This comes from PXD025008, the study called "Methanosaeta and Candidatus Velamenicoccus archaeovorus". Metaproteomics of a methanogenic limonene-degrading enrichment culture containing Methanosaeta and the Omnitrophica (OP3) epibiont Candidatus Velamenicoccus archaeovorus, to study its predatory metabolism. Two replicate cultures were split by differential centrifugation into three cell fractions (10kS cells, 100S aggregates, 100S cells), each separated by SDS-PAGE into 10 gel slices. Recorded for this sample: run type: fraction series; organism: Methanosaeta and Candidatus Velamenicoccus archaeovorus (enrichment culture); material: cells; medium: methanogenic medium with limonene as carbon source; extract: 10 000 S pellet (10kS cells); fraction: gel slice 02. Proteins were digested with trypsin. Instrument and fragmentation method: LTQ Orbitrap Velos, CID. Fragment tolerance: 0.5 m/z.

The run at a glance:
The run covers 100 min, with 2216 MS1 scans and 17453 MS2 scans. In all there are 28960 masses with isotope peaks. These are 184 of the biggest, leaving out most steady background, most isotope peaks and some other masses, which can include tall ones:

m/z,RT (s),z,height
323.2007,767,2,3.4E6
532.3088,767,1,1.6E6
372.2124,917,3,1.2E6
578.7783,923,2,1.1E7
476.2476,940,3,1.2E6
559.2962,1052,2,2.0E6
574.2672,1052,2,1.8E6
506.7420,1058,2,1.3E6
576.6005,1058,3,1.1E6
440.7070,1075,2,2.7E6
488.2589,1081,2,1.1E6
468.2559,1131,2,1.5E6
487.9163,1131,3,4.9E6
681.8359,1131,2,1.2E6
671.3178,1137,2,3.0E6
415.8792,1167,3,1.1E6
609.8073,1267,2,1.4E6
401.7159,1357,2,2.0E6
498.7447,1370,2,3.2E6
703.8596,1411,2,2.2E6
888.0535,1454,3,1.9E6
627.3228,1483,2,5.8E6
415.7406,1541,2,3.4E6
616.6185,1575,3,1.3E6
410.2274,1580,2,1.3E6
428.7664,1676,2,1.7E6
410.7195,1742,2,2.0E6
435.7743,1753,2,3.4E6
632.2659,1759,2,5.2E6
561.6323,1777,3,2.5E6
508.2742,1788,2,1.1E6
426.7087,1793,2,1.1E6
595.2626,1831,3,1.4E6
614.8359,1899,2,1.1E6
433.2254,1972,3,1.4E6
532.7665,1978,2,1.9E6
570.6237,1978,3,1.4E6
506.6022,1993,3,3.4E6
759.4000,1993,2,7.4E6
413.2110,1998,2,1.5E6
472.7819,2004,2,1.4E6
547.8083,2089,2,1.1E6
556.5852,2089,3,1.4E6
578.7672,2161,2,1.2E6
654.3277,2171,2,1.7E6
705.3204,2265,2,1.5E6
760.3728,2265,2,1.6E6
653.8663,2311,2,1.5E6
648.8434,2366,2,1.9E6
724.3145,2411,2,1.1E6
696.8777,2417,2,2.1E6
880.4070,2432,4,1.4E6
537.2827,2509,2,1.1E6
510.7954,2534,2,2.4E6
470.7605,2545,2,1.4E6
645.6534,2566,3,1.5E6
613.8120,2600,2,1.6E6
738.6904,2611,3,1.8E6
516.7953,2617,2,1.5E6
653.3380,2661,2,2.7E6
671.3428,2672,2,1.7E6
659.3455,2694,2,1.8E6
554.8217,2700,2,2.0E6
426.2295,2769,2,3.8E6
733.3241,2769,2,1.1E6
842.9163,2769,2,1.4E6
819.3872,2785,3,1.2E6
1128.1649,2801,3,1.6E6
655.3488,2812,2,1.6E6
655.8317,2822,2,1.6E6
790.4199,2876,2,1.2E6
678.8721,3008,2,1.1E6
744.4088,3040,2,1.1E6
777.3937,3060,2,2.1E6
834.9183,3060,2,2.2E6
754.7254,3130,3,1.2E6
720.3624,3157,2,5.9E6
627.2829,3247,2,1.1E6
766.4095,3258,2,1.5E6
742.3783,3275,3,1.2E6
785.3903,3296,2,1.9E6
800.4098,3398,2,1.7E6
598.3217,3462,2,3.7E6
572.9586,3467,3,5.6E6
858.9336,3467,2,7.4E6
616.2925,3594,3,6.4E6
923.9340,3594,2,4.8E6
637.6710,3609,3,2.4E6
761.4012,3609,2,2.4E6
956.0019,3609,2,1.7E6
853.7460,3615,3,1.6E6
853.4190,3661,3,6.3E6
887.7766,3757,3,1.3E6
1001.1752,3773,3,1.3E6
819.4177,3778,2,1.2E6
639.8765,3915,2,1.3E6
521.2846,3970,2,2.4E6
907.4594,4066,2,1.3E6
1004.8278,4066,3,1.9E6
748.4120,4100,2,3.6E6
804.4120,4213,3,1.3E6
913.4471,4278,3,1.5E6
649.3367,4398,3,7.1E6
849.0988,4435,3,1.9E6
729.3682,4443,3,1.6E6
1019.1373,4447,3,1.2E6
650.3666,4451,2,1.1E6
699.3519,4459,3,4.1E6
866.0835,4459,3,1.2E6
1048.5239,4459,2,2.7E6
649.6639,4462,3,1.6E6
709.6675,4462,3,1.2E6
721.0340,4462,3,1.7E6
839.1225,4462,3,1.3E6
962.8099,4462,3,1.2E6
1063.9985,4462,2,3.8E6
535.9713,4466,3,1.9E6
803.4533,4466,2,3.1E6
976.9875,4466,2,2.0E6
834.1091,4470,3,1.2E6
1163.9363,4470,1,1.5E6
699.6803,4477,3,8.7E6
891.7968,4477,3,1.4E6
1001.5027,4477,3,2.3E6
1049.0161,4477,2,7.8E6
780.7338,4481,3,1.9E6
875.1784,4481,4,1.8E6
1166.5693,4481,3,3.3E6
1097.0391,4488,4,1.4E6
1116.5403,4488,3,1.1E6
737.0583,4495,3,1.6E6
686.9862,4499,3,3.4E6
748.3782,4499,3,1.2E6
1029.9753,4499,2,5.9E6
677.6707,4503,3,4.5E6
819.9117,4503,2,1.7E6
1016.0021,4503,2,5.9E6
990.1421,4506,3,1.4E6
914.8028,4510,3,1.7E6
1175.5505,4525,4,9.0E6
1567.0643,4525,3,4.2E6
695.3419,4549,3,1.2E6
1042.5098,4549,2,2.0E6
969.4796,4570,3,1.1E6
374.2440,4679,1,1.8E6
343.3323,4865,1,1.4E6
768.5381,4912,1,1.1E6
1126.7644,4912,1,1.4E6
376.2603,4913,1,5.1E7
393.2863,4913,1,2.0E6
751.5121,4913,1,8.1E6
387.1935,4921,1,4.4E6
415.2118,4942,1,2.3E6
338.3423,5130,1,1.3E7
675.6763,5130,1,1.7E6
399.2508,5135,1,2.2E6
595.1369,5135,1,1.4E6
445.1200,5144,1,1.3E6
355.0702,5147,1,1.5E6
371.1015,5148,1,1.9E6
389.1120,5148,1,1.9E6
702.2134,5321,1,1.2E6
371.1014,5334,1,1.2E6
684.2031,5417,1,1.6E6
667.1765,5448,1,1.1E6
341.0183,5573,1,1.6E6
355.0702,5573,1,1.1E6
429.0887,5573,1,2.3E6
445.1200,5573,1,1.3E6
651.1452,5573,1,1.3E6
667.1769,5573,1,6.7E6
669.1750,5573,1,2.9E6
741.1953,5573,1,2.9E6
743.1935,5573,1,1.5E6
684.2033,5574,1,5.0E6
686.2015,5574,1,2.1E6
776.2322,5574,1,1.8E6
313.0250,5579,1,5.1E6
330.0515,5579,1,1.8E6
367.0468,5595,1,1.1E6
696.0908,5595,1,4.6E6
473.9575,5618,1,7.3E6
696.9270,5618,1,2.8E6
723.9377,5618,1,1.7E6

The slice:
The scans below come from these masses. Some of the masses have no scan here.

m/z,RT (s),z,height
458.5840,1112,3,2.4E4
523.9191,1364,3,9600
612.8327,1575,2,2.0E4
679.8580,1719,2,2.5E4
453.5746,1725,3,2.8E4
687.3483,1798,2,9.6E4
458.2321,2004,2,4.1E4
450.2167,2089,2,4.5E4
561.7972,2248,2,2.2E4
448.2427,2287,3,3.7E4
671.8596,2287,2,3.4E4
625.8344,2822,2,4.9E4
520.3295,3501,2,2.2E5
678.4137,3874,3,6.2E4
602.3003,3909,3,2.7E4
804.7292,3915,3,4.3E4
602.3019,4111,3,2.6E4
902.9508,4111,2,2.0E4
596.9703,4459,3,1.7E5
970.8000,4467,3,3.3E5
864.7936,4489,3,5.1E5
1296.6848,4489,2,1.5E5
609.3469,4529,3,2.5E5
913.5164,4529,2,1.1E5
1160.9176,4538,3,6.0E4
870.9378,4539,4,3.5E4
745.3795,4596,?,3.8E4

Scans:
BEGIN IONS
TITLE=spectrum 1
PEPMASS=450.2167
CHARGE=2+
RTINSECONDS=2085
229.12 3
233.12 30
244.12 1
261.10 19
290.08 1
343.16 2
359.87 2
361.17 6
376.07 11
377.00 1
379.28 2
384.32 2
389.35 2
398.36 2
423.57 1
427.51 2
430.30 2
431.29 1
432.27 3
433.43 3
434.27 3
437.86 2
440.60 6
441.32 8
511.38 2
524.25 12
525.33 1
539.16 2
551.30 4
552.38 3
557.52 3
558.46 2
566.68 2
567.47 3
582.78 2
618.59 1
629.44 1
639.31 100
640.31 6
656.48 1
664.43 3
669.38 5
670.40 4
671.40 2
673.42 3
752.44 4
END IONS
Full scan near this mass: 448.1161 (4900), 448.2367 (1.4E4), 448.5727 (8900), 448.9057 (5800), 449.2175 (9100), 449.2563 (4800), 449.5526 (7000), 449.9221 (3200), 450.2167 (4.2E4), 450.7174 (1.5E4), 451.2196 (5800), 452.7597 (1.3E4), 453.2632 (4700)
Proposed sequence: FLDYADR (confidence 99%)
Labelled peaks: 639.31 [y5] | 233.12 [a2] | 261.10 [b2] | 524.25 [y4] | 376.07 [b3] | 441.32 [precursor-H2O++] | 640.31 [y5 13C] | 361.17 [y3] | 752.44 [y6] | 377.00 [b3 13C] | 525.33 [y4 13C]

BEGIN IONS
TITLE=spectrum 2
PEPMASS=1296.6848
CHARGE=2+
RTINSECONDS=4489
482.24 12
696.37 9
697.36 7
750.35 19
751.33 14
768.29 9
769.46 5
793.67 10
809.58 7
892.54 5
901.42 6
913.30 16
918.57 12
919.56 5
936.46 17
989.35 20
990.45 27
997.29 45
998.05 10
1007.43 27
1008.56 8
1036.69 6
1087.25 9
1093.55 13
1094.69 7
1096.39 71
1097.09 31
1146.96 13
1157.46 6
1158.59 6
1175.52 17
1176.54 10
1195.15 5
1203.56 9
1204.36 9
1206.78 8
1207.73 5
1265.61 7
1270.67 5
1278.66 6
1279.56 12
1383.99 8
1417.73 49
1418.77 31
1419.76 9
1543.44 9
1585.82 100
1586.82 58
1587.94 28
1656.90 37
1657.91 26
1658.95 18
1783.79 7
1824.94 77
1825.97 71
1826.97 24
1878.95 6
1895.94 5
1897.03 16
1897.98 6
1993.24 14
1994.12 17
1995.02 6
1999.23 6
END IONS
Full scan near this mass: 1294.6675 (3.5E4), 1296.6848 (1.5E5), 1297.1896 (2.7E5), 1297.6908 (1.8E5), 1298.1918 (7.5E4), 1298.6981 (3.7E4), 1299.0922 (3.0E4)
Proposed sequence: ADNTPTPAPAAPAPNLGNIITIFSTK (confidence 99%)
Labelled peaks: 1585.82 [y15] | 1824.94 [y18] | 1825.97 [y18 13C] | 1096.39 [y22++] | 1586.82 [y15 13C] | 1417.73 [y13] | 997.29 [y20++] | 1656.90 [y16] | 1418.77 [y13 13C] | 1007.43 [b11] | 990.45 [b11-NH3] | 1657.91 [y16 13C] | 989.35 [b11-H2O] | 750.35 [b8-H2O] | 936.46 [b10] | 1175.52 [b13] | 1994.12 [y20 13C] | 1897.03 [b20] | 913.30 [y18++] | 1993.24 [y20] | 1093.55 [y10] | 482.24 [y4] | 793.67 [y15++] | 1176.54 [b13 13C] | 1203.56 [y24++] | 768.29 [b8] | 696.37 [y6] | 1087.25 [y22-H2O++] | 1206.78 [y11] | 1008.56 [b11 13C] | 1094.69 [y10 13C] | 1783.79 [b19] | 809.58 [y7] | 1897.98 [b20 13C] | 1036.69 [y9] | 1157.46 [b13-H2O] | 1207.73 [y11 13C] | 1895.94 [y19] | 769.46 [b8 13C]

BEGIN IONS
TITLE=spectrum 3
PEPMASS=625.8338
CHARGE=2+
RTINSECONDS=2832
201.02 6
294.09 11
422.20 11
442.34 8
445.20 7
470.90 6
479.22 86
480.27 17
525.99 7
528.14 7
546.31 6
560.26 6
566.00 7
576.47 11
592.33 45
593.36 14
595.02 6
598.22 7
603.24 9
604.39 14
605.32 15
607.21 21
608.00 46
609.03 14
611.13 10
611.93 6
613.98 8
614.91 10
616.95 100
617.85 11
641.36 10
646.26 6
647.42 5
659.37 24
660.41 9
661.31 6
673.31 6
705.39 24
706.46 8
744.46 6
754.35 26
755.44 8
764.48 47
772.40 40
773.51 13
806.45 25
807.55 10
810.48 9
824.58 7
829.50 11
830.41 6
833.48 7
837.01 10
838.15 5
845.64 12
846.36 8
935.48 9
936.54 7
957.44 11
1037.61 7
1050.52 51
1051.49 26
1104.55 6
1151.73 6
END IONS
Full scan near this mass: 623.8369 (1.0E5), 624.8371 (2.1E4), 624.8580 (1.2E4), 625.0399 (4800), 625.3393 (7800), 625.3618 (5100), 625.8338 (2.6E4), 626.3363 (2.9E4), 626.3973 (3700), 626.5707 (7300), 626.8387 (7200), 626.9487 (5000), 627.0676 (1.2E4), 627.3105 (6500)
Proposed sequence: VTDETLIGQFK (confidence 99%)
Labelled peaks: 616.95 [precursor-H2O++] | 479.22 [y4] | 1050.52 [y9] | 592.33 [y5] | 772.40 [b7] | 754.35 [b7-H2O] | 1051.49 [y9 13C] | 806.45 [y7] | 705.39 [y6] | 659.37 [b6] | 480.27 [y4 13C] | 593.36 [y5 13C] | 773.51 [b7 13C] | 957.44 [b9] | 829.50 [b8] | 576.47 [y10++] | 422.20 [y3] | 294.09 [y2] | 807.55 [y7 13C] | 641.36 [b6-H2O] | 935.48 [y8] | 660.41 [b6 13C] | 706.46 [y6 13C] | 755.44 [b7-H2O 13C] | 528.14 [b5-H2O] | 525.99 [y9++] | 445.20 [b4] | 936.54 [y8 13C] | 546.31 [b5] | 744.46 [a7] | 201.02 [b2] | 1104.55 [b10] | 830.41 [b8 13C]

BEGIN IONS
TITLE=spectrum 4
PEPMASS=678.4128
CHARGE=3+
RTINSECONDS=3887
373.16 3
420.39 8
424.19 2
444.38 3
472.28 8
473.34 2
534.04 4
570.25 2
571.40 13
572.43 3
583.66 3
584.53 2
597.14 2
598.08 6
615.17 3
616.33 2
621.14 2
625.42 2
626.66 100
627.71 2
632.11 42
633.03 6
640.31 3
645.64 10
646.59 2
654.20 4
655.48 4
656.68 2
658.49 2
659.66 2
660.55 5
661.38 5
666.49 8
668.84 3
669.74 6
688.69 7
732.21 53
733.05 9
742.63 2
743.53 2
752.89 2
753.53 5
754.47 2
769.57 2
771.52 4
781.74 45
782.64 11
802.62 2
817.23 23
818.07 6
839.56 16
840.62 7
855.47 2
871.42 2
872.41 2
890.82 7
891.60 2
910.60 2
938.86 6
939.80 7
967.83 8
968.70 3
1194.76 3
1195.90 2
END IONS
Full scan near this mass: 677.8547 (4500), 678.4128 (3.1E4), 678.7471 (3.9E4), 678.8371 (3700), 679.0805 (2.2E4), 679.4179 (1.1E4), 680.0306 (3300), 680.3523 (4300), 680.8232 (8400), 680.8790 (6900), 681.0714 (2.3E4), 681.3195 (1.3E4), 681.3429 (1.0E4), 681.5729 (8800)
Proposed sequence: VGPFAVSIPVKVPNQILVR (confidence 99%)
Labelled peaks: 626.66 [y17+++] | 732.21 [y13++] | 781.74 [y14++] | 632.11 [y11++] | 817.23 [y15++] | 839.56 [y7] | 571.40 [b6] | 645.64 [y18+++] | 420.39 [y7++] | 472.28 [b5] | 967.83 [y18++] | 840.62 [y7 13C] | 688.69 [y12++] | 890.82 [y16++] | 598.08 [b12++] | 753.53 [b8-H2O] | 771.52 [b8] | 534.04 [y9++] | 1194.76 [b12] | 583.66 [y10++] | 572.43 [b6 13C] | 473.34 [b5 13C] | 1195.90 [b12 13C] | 754.47 [b8-H2O 13C]

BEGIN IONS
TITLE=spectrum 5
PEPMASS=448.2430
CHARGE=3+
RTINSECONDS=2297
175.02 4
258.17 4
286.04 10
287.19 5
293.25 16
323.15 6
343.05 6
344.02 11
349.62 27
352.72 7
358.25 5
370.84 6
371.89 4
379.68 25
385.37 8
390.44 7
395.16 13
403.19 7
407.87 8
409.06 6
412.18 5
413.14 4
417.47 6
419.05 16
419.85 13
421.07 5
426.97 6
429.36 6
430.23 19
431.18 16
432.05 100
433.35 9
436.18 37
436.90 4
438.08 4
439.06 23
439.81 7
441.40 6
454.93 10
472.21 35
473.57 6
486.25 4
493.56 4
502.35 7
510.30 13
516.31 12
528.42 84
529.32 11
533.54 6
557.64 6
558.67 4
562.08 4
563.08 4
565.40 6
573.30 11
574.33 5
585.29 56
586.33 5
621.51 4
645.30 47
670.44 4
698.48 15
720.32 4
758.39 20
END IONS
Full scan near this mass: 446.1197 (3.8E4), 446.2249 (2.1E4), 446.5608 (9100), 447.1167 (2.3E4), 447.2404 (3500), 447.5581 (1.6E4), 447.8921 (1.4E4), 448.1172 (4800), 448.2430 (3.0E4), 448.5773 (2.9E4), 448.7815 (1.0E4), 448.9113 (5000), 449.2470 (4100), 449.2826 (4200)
Proposed sequence: RLDMELINNPK (confidence 99%)
Labelled peaks: 528.42 [y9-H2O++] | 585.29 [y5] | 645.30 [b5] | 436.18 [b7++] | 472.21 [y4] | 349.62 [y6++] | 379.68 [b6++] | 758.39 [b6] | 293.25 [y5++] | 698.48 [y6] | 516.31 [b4] | 385.37 [b3] | 323.15 [b5++] | 586.33 [y5 13C] | 358.25 [y3]

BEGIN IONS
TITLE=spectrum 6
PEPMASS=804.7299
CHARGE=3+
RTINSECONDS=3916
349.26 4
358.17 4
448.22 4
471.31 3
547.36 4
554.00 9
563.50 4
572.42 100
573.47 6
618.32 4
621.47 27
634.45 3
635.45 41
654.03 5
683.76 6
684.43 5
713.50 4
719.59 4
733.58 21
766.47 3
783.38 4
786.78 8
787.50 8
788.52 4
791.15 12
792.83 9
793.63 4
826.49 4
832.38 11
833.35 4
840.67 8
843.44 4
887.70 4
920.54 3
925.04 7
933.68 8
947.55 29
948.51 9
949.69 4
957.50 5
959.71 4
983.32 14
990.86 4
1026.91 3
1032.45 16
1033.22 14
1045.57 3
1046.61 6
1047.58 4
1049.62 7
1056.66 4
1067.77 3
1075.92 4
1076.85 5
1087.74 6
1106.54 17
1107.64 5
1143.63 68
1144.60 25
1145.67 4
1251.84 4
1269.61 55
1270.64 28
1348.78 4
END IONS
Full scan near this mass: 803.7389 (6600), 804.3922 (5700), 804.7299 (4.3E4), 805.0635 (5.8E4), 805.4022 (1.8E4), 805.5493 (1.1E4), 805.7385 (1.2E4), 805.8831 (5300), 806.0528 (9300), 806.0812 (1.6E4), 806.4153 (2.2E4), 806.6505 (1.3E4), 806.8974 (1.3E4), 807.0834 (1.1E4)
Proposed sequence: VYFHYPIEGYPVDVDAVVSDK (confidence 99%)
Labelled peaks: 572.42 [y11++] | 1143.63 [y11] | 1269.61 [b10] | 635.45 [b10++] | 947.55 [y9] | 1270.64 [b10 13C] | 1144.60 [y11 13C] | 733.58 [b12++] | 1106.54 [b9] | 1032.45 [b18++] | 983.32 [b17++] | 791.15 [b13++] | 832.38 [y8] | 948.51 [y9 13C] | 554.00 [b9++] | 840.67 [b14++] | 1049.62 [b8] | 1046.61 [y10] | 1107.64 [b9 13C] | 654.03 [y12++] | 833.35 [y8 13C] | 448.22 [y4] | 349.26 [y3] | 618.32 [y6] | 1047.58 [y10 13C] | 920.54 [b7]

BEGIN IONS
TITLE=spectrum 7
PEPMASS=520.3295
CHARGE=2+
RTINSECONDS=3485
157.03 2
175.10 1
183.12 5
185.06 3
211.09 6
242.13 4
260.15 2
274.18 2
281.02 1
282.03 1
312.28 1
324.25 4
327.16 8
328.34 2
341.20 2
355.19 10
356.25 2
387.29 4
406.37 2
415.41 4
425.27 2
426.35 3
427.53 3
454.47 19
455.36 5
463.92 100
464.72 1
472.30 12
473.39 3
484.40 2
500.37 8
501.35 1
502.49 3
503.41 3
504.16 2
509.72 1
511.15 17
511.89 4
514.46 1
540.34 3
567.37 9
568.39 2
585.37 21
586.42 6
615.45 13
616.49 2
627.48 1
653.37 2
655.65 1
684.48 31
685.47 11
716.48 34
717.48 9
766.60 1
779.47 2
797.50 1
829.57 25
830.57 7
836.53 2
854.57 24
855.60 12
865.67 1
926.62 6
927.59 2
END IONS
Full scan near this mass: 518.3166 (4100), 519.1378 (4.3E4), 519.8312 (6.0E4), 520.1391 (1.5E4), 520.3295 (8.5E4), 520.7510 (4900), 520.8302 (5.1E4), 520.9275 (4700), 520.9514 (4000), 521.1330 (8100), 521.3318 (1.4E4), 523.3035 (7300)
Proposed sequence: LPITDILVR (confidence 99%)
Labelled peaks: 463.92 [y8++] | 716.48 [y6] | 829.57 [y7] | 511.15 [precursor-H2O++] | 615.45 [y5] | 717.48 [y6 13C] | 500.37 [y4] | 830.57 [y7 13C] | 926.62 [y8] | 211.09 [b2] | 183.12 [a2] | 387.29 [y3] | 324.25 [b3] | 415.41 [y7++] | 540.34 [b5] | 616.49 [y5 13C] | 653.37 [b6] | 425.27 [b4] | 274.18 [y2] | 927.59 [y8 13C] | 501.35 [y4 13C]

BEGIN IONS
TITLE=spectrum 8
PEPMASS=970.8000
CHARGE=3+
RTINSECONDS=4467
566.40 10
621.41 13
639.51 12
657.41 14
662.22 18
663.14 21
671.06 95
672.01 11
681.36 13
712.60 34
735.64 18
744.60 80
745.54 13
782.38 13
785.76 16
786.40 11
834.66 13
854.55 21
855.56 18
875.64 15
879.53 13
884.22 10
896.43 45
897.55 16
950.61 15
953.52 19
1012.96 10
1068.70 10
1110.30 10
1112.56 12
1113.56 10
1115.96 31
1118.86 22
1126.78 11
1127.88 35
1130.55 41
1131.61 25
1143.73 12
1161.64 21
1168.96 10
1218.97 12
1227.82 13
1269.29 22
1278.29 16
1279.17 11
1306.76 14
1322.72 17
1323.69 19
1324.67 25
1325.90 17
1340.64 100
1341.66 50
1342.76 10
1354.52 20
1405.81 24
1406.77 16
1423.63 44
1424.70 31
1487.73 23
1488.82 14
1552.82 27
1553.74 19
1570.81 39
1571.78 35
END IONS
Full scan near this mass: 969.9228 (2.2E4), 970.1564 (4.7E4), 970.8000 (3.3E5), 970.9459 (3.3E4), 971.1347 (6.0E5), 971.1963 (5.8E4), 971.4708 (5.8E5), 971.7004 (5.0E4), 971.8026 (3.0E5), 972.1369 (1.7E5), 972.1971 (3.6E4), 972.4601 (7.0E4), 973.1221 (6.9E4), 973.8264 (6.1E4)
Proposed sequence: ELITTVNDSGMYVFPIYANTDFQSGK (confidence 99%)
Labelled peaks: 1340.64 [y12] | 671.06 [y12++] | 744.60 [y13++] | 1341.66 [y12 13C] | 896.43 [y8] | 1423.63 [b13] | 1130.55 [y10] | 1570.81 [b14] | 1571.78 [b14 13C] | 1127.88 [y20++] | 712.60 [b13++] | 1115.96 [b20++] | 1424.70 [b13 13C] | 1324.67 [b12] | 1131.61 [y10 13C] | 1487.73 [y13] | 1269.29 [y23-H2O++] | 1161.64 [b11] | 1323.69 [y12-NH3] | 1278.29 [y23++] | 897.55 [y8 13C] | 875.64 [y15++] | 1488.82 [y13 13C] | 657.41 [b6] | 681.36 [y6] | 834.66 [b15++] | 782.38 [y7] | 1227.82 [y22++] | 1112.56 [y10-H2O] | 1012.96 [y18++] | 566.40 [y5]

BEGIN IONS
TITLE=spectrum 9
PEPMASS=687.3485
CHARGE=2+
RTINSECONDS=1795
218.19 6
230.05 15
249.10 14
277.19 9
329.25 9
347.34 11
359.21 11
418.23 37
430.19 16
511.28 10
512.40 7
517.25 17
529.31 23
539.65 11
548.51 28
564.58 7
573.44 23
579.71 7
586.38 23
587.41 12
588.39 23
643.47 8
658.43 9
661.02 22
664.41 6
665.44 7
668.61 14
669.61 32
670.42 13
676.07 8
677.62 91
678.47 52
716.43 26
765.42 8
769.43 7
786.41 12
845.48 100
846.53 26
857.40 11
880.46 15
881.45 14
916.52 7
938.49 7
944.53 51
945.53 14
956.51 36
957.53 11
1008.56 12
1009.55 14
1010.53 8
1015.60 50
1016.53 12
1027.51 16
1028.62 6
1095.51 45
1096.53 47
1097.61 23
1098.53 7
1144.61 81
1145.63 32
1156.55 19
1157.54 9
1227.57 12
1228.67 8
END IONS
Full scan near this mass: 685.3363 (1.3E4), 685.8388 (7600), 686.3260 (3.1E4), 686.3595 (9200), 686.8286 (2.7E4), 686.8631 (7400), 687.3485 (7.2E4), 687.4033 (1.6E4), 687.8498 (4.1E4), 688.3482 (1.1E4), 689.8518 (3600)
Proposed sequence: TQEAVEQAVAEAK (confidence 99%)
Labelled peaks: 845.48 [y8] | 1144.61 [y11] | 944.53 [y9] | 1015.60 [y10] | 418.23 [y4] | 956.51 [b9] | 1145.63 [y11 13C] | 846.53 [y8 13C] | 716.43 [y7] | 588.39 [y6] | 529.31 [b5] | 1156.55 [b11] | 517.25 [y5] | 430.19 [b4] | 1027.51 [b10] | 230.05 [b2] | 945.53 [y9 13C] | 1009.55 [b10-H2O] | 1227.57 [b12] | 1016.53 [y10 13C] | 786.41 [b7] | 957.53 [b9 13C] | 857.40 [b8] | 359.21 [b3] | 347.34 [y3] | 511.28 [b5-H2O] | 329.25 [y3-H2O] | 658.43 [b6] | 1157.54 [b11 13C] | 1228.67 [b12 13C] | 938.49 [b9-H2O] | 769.43 [b7-NH3] | 218.19 [y2] | 1028.62 [b10 13C]

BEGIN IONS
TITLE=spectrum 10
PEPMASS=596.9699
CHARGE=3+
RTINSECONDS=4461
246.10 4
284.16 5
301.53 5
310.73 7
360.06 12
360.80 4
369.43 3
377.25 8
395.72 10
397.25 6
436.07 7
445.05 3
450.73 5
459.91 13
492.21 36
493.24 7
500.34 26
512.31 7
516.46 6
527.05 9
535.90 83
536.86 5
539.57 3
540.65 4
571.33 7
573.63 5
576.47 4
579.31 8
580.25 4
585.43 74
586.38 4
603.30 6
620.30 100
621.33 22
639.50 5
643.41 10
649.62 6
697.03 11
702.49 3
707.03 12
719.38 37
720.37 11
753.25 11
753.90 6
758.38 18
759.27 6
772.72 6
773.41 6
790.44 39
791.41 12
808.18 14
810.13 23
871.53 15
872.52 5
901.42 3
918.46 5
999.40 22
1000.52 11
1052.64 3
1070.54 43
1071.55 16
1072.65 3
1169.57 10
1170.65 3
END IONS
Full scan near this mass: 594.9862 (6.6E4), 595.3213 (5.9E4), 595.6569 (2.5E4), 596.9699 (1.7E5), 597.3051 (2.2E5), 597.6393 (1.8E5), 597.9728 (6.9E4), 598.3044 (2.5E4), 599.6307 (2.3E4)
Proposed sequence: VALLDMDLQAVQDMAR (confidence 99%)
Labelled peaks: 620.30 [y5] | 535.90 [b10++] | 585.43 [b11++] | 1070.54 [b10] | 790.44 [y7] | 719.38 [y6] | 492.21 [y4] | 500.34 [b9++] | 810.13 [y14++] | 621.33 [y5 13C] | 999.40 [b9] | 758.38 [b7] | 1071.55 [b10 13C] | 871.53 [b8] | 808.18 [b15++] | 459.91 [y8++] | 707.03 [b13++] | 791.41 [y7 13C] | 1000.52 [b9 13C] | 753.25 [y13++] | 720.37 [y6 13C] | 697.03 [y12++] | 395.72 [y7++] | 1169.57 [b11] | 643.41 [b6] | 527.05 [b10-H2O++] | 377.25 [y3] | 310.73 [y5++] | 493.24 [y4 13C] | 512.31 [b5] | 516.46 [y9++] | 397.25 [b4] | 759.27 [b7 13C] | 773.41 [y7-NH3] | 603.30 [y5-NH3] | 284.16 [b3] | 918.46 [y8] | 872.52 [b8 13C] | 639.50 [y11++] | 450.73 [y8-H2O++] | 246.10 [y2] | 1052.64 [b10-H2O] | 901.42 [y8-NH3] | 1170.65 [b11 13C]

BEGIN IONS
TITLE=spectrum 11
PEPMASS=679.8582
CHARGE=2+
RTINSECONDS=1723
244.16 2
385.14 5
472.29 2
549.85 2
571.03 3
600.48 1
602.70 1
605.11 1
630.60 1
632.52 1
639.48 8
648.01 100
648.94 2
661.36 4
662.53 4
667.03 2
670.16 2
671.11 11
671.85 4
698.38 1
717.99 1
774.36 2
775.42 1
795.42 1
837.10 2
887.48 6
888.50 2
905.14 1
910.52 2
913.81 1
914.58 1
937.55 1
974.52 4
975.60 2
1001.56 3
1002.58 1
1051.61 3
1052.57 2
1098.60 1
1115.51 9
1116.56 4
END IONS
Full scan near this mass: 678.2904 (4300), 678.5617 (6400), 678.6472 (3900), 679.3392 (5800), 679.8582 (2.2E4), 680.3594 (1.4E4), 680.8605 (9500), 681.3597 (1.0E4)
Relative to scan 5, this peptide measures about 15.99 Da heavier. Recurring here: scan 5's b3 and y4. Moved by the same mass: that scan's b5 to 661.36, b6 to 774.36.
Proposed sequence: RLDM[+15.9949]ELINNPK (confidence 99%)
Labelled peaks: 671.11 [precursor-H2O++] | 1115.51 [b9] | 887.48 [b7] | 385.14 [b3] | 974.52 [y8] | 1116.56 [b9 13C] | 661.36 [b5] | 1001.56 [b8] | 244.16 [y2] | 774.36 [b6] | 975.60 [y8 13C] | 888.50 [b7 13C] | 472.29 [y4] | 775.42 [b6 13C] | 1002.58 [b8 13C]

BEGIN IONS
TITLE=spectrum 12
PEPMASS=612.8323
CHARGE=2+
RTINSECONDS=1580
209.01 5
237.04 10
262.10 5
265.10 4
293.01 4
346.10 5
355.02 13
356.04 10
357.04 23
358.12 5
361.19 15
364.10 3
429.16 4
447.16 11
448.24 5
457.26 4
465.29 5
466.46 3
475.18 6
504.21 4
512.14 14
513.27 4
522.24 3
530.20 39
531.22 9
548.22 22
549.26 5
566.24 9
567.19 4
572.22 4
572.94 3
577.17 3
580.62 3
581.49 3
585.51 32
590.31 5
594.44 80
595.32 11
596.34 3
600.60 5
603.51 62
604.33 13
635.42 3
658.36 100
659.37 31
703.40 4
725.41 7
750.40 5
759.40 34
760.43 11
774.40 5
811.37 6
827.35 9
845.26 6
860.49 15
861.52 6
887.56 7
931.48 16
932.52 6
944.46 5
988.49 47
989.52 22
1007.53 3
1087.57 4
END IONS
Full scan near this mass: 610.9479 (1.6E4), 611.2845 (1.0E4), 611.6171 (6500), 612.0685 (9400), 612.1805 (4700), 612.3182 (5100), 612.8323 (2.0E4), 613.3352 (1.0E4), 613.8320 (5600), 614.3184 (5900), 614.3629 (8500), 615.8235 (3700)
Proposed sequence: HVTLALDQEAK (confidence 99%)
Labelled peaks: 603.51 [precursor-H2O++] | 988.49 [y9] | 860.49 [b8-H2O] | 237.04 [b2] | 887.56 [y8] | 475.18 [y4] | 774.40 [y7] | 209.01 [a2] | 590.31 [y5] | 750.40 [b7] | 1087.57 [y10] | 703.40 [y6] | 572.22 [y5-H2O] | 457.26 [y4-H2O] | 1007.53 [b9] | 522.24 [b5] | 635.42 [b6]

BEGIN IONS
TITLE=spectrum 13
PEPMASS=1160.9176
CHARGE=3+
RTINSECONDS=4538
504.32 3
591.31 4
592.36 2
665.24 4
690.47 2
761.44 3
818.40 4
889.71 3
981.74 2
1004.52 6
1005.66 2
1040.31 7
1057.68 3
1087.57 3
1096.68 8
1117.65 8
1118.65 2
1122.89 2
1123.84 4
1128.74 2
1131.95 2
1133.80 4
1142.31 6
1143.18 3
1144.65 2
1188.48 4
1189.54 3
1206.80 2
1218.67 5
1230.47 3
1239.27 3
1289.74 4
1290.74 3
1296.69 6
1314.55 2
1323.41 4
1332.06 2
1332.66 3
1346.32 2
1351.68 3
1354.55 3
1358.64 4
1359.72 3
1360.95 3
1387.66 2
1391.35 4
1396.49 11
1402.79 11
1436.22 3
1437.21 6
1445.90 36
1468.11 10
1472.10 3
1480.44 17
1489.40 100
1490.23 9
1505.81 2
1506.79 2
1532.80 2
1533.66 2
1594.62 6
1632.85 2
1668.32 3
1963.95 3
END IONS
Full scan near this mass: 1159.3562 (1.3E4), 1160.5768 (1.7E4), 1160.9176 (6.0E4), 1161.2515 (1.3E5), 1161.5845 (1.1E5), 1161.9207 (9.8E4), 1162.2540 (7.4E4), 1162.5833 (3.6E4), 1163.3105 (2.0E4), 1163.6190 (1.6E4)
Proposed sequence: GGDM[+15.9949]GIINPAEQFDKFNEVIATLDAGAVSPIFK (confidence 90%)
Labelled peaks: 1489.40 [b29++] | 1445.90 [b28++] | 1480.44 [b29-H2O++] | 1396.49 [b27++] | 1402.79 [y14] | 1468.11 [y27++] | 1096.68 [b20++] | 1117.65 [y11] | 1004.52 [y10] | 1218.67 [y12] | 591.31 [y5] | 1289.74 [y13] | 818.40 [y8] | 1290.74 [y13 13C] | 1239.27 [b23++] | 1087.57 [b20-H2O++] | 504.32 [y4] | 1351.68 [b26-H2O++] | 761.44 [y7] | 1332.06 [b25++] | 1131.95 [b21++] | 1118.65 [y11 13C] | 592.36 [y5 13C] | 690.47 [y6] | 1005.66 [y10 13C]

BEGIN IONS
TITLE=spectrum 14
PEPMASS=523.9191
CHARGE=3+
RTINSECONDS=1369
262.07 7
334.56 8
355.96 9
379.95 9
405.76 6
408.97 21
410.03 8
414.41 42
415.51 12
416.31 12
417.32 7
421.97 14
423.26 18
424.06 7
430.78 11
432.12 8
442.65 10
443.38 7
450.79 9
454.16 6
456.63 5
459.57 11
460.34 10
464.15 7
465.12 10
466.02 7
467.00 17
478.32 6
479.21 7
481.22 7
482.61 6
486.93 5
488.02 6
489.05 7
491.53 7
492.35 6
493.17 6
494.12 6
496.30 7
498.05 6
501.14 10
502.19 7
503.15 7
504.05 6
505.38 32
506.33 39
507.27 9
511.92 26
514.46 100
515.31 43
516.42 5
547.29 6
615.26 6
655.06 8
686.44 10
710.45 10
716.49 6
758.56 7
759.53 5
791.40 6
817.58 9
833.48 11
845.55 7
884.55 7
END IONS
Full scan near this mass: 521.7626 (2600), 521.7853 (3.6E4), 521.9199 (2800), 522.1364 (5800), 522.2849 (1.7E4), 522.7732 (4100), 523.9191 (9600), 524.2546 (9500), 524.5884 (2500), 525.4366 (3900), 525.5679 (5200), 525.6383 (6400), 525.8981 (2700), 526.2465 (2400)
Proposed sequence: RGVSNTAC[+71.0371]YGDLSR (confidence 90%)
Labelled peaks: 514.46 [b5] | 515.31 [b5 13C] | 421.97 [b8-H2O++] | 430.78 [b8++] | 710.45 [y6] | 686.44 [b7] | 442.65 [y7++] | 355.96 [y6++] | 655.06 [b12++] | 496.30 [b5-H2O] | 884.55 [y7] | 547.29 [y5] | 478.32 [y8++] | 615.26 [b6]

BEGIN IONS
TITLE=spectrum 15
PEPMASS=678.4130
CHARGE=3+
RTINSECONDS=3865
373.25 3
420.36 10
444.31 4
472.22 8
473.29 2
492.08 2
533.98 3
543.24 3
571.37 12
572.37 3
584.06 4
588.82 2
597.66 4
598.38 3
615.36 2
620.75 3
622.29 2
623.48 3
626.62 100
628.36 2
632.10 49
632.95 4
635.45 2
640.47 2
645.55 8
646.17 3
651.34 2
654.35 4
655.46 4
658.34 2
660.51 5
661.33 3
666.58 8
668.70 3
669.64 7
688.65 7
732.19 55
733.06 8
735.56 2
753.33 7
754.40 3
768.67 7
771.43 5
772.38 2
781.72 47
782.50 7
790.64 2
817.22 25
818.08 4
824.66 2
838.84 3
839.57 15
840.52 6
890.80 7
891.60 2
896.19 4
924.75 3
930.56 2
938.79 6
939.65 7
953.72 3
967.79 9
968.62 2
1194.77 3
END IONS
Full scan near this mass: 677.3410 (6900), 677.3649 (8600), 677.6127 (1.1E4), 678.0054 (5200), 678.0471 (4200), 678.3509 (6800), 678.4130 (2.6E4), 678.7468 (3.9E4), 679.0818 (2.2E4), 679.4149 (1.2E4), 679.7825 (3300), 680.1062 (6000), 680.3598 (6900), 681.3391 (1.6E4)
Same precursor as scan 4 and at about the same time. Shared peaks include that scan's y9++, y11++, y12++, y13++, y14++, y15++, y16++ and y17+++.
Proposed sequence: VGPFAVSIPVKVPNQILVR (confidence 99%)
Labelled peaks: 626.62 [y17+++] | 732.19 [y13++] | 632.10 [y11++] | 781.72 [y14++] | 817.22 [y15++] | 839.57 [y7] | 571.37 [b6] | 420.36 [y7++] | 967.79 [y18++ or b10] | 472.22 [b5] | 688.65 [y12++] | 890.80 [y16++] | 840.52 [y7 13C] | 771.43 [b8] | 572.37 [b6 13C] | 533.98 [y9++] | 1194.77 [b12] | 640.47 [b7-H2O] | 473.29 [b5 13C] | 772.38 [b8 13C] | 658.34 [b7] | 628.36 [y5]

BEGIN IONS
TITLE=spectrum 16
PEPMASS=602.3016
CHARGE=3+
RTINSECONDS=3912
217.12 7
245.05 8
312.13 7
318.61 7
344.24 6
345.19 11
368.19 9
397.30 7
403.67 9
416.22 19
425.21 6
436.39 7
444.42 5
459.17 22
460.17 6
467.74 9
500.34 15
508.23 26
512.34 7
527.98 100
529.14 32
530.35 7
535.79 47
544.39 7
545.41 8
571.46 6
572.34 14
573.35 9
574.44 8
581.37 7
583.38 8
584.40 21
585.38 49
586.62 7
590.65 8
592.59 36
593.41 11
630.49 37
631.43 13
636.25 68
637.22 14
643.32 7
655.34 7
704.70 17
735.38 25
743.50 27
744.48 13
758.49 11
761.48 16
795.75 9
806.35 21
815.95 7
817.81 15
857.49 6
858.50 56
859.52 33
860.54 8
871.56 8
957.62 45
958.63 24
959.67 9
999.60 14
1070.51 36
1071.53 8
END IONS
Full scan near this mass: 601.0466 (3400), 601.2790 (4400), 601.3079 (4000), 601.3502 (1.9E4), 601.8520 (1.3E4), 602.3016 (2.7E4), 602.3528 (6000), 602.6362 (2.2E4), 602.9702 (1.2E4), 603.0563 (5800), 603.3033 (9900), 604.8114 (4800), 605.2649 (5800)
Compared with scan 10, this peptide measures about 16.00 Da heavier. The peaks in common include that scan's b6, b7, b8, b9, b9++, b10, b10++ and b11++. Shifted by that mass, divided by the ion's charge: scan 10's b15++ to 815.95, y4 to 508.23, y5 to 636.25, y5++ to 318.61, y6 to 735.38.
Proposed sequence: VALLDMDLQAVQDM[+15.9949]AR (confidence 99%)
Labelled peaks: 636.25 [y5] | 585.38 [b11++] | 535.79 [b10++] | 1070.51 [b10] | 508.23 [y4] | 735.38 [y6] | 806.35 [y7] | 704.70 [y12++] | 761.48 [y13++] | 817.81 [y14++] | 500.34 [b9++] | 637.22 [y5 13C] | 999.60 [b9] | 758.49 [b7] | 368.19 [y6++] | 403.67 [y7++] | 467.74 [y8++] | 1071.53 [b10 13C] | 871.56 [b8] | 318.61 [y5++] | 815.95 [b15++] | 643.32 [b6] | 512.34 [b5] | 436.39 [b8++] | 397.30 [b4]

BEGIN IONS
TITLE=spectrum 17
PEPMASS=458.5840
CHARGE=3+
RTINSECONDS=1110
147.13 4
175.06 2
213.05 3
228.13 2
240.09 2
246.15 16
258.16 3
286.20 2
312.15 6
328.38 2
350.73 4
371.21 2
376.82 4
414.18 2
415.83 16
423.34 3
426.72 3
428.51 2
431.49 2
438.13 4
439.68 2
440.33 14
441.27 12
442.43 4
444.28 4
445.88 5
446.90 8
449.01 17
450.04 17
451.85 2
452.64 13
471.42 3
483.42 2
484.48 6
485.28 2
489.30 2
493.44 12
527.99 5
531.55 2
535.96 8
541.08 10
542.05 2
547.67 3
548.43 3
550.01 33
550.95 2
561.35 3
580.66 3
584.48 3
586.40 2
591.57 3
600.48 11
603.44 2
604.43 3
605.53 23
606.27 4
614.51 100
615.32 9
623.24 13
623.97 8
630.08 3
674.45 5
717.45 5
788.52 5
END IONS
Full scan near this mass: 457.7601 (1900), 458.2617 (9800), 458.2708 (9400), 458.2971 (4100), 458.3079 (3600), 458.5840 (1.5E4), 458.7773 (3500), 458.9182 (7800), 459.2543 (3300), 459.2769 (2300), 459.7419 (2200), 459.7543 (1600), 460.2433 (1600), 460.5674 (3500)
Proposed sequence: ERREEIATLEK (confidence 95%)
Labelled peaks: 614.51 [b10++] | 550.01 [b9++] | 605.53 [b10-H2O++] | 415.83 [y10+++] | 452.64 [precursor-H2O+++] | 623.24 [y10++] | 493.44 [b8++] | 541.08 [b9-H2O++] | 535.96 [y9-H2O++] | 674.45 [y6] | 350.73 [b5++] | 147.13 [y1] | 561.35 [y5] | 371.21 [y3-H2O]

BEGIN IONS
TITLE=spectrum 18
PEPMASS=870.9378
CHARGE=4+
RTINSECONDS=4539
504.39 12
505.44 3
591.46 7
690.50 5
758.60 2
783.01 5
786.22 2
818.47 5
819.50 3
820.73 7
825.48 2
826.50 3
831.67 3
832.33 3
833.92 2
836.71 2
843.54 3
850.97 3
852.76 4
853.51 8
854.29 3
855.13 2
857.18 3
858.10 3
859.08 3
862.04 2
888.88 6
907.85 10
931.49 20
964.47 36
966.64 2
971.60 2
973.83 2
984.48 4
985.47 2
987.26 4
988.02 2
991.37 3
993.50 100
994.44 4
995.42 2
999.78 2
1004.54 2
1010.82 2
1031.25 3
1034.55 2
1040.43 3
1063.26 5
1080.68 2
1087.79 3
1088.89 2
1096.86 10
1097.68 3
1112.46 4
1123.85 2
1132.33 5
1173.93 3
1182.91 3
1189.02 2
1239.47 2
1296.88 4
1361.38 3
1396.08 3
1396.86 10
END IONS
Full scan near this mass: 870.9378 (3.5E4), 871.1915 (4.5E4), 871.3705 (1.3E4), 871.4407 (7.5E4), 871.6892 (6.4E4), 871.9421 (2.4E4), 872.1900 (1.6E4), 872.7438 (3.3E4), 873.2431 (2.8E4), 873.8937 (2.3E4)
The same neutral mass as scan 13, in a different charge state and at about the same time. The peaks in common include that scan's b20++, b21++, y4, y5, y6 and y8.
Proposed sequence: GGDM[+15.9949]GIINPAEQFDKFNEVIATLDAGAVSPIFK (confidence 90%)
Labelled peaks: 993.50 [b29+++] | 964.47 [b28+++] | 504.39 [y4] | 1096.86 [b20++] | 853.51 [b9-H2O] | 591.46 [y5] | 690.50 [y6] | 1132.33 [b21++] | 818.47 [y8] | 819.50 [y8 13C] | 505.44 [y4 13C]

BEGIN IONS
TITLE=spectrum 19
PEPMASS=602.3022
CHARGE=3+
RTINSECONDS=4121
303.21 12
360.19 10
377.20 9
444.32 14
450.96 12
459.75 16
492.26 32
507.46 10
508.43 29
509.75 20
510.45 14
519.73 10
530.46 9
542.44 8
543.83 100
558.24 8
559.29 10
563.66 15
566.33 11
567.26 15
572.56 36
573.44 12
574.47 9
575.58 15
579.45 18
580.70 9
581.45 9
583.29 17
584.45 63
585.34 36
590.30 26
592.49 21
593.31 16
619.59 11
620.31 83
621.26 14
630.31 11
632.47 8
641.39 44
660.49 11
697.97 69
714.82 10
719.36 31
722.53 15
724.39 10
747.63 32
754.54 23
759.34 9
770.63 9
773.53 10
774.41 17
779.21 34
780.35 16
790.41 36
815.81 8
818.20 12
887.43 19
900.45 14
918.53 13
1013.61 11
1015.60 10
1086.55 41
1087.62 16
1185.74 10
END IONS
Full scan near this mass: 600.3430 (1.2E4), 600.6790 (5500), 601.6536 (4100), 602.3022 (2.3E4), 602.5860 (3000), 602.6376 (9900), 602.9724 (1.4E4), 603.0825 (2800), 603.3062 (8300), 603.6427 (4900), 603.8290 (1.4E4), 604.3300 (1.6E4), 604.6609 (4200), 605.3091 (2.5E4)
Compared with scan 10, this peptide measures about 16.00 Da heavier. Shared peaks include that scan's y3, y4, y5, y6, y7, y8 and y8++. Moved by the same mass, divided by the ion's charge: scan 10's b7 to 774.41, b8 to 887.43, b9 to 1015.60, b9++ to 508.43, b10 to 1086.55.
Proposed sequence: VALLDM[+15.9949]DLQAVQDMAR (confidence 99%)
Labelled peaks: 543.83 [b10++] | 620.31 [y5] | 584.45 [b11-H2O++] | 641.39 [b6-H2O] | 1086.55 [b10] | 790.41 [y7] | 492.26 [y4] | 719.36 [y6] | 508.43 [b9++] | 887.43 [b8] | 774.41 [b7] | 459.75 [y8++] | 1087.62 [b10 13C] | 621.26 [y5 13C] | 444.32 [b8++] | 918.53 [y8] | 818.20 [y14++] | 360.19 [y3-NH3 or y6++] | 714.82 [b13++] | 1185.74 [b11] | 1015.60 [b9] | 377.20 [y3]

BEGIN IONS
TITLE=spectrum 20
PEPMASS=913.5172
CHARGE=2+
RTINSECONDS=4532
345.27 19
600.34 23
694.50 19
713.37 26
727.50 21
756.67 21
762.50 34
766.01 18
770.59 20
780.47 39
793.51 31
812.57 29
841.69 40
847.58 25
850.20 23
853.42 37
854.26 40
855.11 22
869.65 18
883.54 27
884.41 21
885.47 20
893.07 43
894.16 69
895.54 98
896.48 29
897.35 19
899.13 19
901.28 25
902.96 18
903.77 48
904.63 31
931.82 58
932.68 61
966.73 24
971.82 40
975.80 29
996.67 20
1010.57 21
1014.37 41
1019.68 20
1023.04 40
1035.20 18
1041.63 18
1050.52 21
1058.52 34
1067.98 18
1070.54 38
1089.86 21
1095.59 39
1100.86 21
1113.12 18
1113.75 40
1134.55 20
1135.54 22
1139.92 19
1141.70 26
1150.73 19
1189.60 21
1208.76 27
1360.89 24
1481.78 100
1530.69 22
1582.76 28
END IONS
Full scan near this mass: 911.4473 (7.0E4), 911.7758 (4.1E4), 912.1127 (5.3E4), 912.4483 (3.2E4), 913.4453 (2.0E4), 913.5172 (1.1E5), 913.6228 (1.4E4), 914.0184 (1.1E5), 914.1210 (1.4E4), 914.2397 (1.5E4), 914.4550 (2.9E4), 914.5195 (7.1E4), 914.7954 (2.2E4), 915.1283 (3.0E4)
Proposed sequence: SNAVDLIVIDSVAALTPK (confidence 90%)
Labelled peaks: 1481.78 [b15] | 1014.37 [y10] | 1113.75 [y11] | 812.57 [b8] | 1582.76 [b16] | 883.54 [y9-H2O] | 1208.76 [b12-H2O or y12-H2O] | 713.37 [b7] | 901.28 [y9] | 600.34 [y6 or b6] | 345.27 [y3]

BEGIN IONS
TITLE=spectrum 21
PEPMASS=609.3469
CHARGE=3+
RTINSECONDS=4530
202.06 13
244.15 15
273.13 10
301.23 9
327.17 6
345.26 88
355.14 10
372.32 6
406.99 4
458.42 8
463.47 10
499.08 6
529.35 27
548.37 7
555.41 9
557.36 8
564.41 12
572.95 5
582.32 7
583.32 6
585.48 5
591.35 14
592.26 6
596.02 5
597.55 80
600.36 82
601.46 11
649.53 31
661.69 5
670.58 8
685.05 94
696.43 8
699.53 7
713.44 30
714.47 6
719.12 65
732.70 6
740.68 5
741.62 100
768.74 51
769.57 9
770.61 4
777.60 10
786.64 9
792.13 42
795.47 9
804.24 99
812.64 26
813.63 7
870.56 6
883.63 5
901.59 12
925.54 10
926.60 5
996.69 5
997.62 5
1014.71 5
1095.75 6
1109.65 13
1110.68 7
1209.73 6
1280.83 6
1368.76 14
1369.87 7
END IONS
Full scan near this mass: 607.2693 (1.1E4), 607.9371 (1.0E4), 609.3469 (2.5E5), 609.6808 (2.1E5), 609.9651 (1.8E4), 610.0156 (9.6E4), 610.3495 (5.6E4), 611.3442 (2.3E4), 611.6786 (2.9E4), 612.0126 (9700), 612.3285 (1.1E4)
Same neutral mass as scan 20, in a different charge state and at about the same time. Shared peaks include that scan's b7, y3, y9 and y10.
Proposed sequence: SNAVDLIVIDSVAALTPK (confidence 99%)
Labelled peaks: 741.62 [b15++] | 804.24 [y16-H2O++] | 685.05 [b14++] | 345.26 [y3] | 600.36 [y6 or b6] | 719.12 [y14-H2O++] | 792.13 [b16++] | 649.53 [b13++] | 713.44 [b7] | 529.35 [y5] | 244.15 [y2] | 1368.76 [b14] | 202.06 [b2] | 1109.65 [b11-H2O] | 564.41 [b11++] | 901.59 [y9] | 463.47 [b9++] | 925.54 [b9] | 273.13 [b3] | 355.14 [b4-NH3] | 777.60 [y15++] | 786.64 [y8] | 555.41 [b11-H2O++] | 795.47 [b8-NH3] | 557.36 [y11++] | 458.42 [y4] | 670.58 [y13++] | 696.43 [b7-NH3] | 1110.68 [b11-H2O 13C] | 548.37 [y11-H2O++] | 699.53 [y7] | 1369.87 [b14 13C] | 327.17 [y3-H2O] | 372.32 [b4] | 714.47 [b7 13C] | 1095.75 [y11-H2O] | 926.60 [b9 13C] | 1014.71 [y10]

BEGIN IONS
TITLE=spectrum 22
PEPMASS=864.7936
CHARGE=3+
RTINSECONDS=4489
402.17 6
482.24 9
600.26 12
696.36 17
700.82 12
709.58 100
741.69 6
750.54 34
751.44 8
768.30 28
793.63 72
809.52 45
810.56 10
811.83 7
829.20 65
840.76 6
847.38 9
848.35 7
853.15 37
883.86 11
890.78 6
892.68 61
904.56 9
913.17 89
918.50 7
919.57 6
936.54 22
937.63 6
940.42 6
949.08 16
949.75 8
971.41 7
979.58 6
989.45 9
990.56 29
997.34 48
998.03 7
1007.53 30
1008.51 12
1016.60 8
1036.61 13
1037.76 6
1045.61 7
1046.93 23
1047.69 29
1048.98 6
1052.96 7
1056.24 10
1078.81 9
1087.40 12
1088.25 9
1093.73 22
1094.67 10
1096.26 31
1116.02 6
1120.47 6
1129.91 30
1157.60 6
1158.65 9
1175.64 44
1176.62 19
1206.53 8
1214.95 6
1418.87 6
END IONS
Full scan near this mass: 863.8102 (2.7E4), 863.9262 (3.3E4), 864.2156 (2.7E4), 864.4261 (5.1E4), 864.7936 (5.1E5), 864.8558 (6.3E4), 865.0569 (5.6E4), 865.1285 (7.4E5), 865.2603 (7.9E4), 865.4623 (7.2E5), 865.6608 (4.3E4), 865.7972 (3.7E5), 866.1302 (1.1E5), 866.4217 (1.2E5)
The same neutral mass as scan 2, at another charge and at about the same time. The peaks in common include that scan's y6, y7, y9, y10, y15++, y18++, y20++ and y22++.
Proposed sequence: ADNTPTPAPAAPAPNLGNIITIFSTK (confidence 99%)
Labelled peaks: 709.58 [y13++] | 913.17 [y18++] | 793.63 [y15++] | 829.20 [y16++] | 892.68 [b19++] | 997.34 [y20++] | 809.52 [y7] | 1175.64 [b13] | 750.54 [b16++] | 1096.26 [y22++] | 1007.53 [b11] | 1129.91 [b23++] | 1047.69 [y21++] | 990.56 [b21-H2O++ or b11-NH3] | 768.30 [b8] | 936.54 [b10] | 1093.73 [y10] | 1176.62 [b13 13C] | 696.36 [y6] | 1036.61 [y9] | 1008.51 [b11 13C] | 600.26 [b6] | 810.56 [y7 13C] | 1094.67 [y10 13C] | 1056.24 [b22++] | 989.45 [b11-H2O] | 847.38 [b9-H2O] | 482.24 [y4 or b5-NH3] | 918.50 [b10-H2O] | 1037.76 [y9 13C] | 937.63 [b10 13C] | 402.17 [b4] | 979.58 [a11] | 1157.60 [b13-H2O] | 919.57 [b10-H2O 13C]

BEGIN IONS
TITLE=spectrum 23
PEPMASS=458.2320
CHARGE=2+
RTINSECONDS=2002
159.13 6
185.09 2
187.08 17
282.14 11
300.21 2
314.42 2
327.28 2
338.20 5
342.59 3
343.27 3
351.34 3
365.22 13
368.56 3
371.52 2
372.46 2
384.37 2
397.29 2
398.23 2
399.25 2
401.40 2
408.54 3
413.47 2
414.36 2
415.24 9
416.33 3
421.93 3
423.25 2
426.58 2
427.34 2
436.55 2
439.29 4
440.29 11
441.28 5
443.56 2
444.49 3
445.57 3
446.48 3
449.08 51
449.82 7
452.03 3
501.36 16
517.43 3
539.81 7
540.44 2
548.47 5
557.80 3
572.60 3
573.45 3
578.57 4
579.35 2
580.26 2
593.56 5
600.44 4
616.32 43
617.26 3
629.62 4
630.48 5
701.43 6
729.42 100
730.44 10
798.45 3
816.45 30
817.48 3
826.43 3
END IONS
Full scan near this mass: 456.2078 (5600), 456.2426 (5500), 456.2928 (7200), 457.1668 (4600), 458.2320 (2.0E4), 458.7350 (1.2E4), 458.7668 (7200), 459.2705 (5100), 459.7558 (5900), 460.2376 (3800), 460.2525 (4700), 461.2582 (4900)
Proposed sequence: VSLDYYR (confidence 99%)
Labelled peaks: 729.42 [y5] | 449.08 [precursor-H2O++] | 616.32 [y4] | 816.45 [y6] | 187.08 [b2] | 501.36 [y3] | 365.22 [y5++] | 282.14 [b3-H2O] | 730.44 [y5 13C] | 415.24 [b4] | 159.13 [a2] | 338.20 [y2] | 798.45 [y6-H2O] | 617.26 [y4 13C] | 817.48 [y6 13C] | 397.29 [b4-H2O] | 300.21 [b3]

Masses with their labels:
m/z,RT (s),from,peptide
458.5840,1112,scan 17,ERREEIATLEK
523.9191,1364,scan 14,RGVSNTAC[+71.0371]YGDLSR
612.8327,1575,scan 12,HVTLALDQEAK
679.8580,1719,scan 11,RLDM[+15.9949]ELINNPK
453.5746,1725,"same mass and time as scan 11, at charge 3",RLDM[+15.9949]ELINNPK
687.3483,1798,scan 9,TQEAVEQAVAEAK
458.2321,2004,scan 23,VSLDYYR
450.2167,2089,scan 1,FLDYADR
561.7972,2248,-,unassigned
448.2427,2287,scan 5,RLDMELINNPK
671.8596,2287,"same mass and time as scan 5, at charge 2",RLDMELINNPK
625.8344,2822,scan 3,VTDETLIGQFK
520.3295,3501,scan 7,LPITDILVR
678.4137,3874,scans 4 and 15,VGPFAVSIPVKVPNQILVR
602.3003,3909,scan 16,VALLDMDLQAVQDM[+15.9949]AR
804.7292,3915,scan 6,VYFHYPIEGYPVDVDAVVSDK
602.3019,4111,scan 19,VALLDM[+15.9949]DLQAVQDMAR
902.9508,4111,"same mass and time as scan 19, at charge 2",VALLDM[+15.9949]DLQAVQDMAR
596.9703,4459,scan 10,VALLDMDLQAVQDMAR
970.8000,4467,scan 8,ELITTVNDSGMYVFPIYANTDFQSGK
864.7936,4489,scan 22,ADNTPTPAPAAPAPNLGNIITIFSTK
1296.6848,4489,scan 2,ADNTPTPAPAAPAPNLGNIITIFSTK
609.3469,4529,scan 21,SNAVDLIVIDSVAALTPK
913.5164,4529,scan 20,SNAVDLIVIDSVAALTPK
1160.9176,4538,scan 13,GGDM[+15.9949]GIINPAEQFDKFNEVIATLDAGAVSPIFK
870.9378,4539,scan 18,GGDM[+15.9949]GIINPAEQFDKFNEVIATLDAGAVSPIFK
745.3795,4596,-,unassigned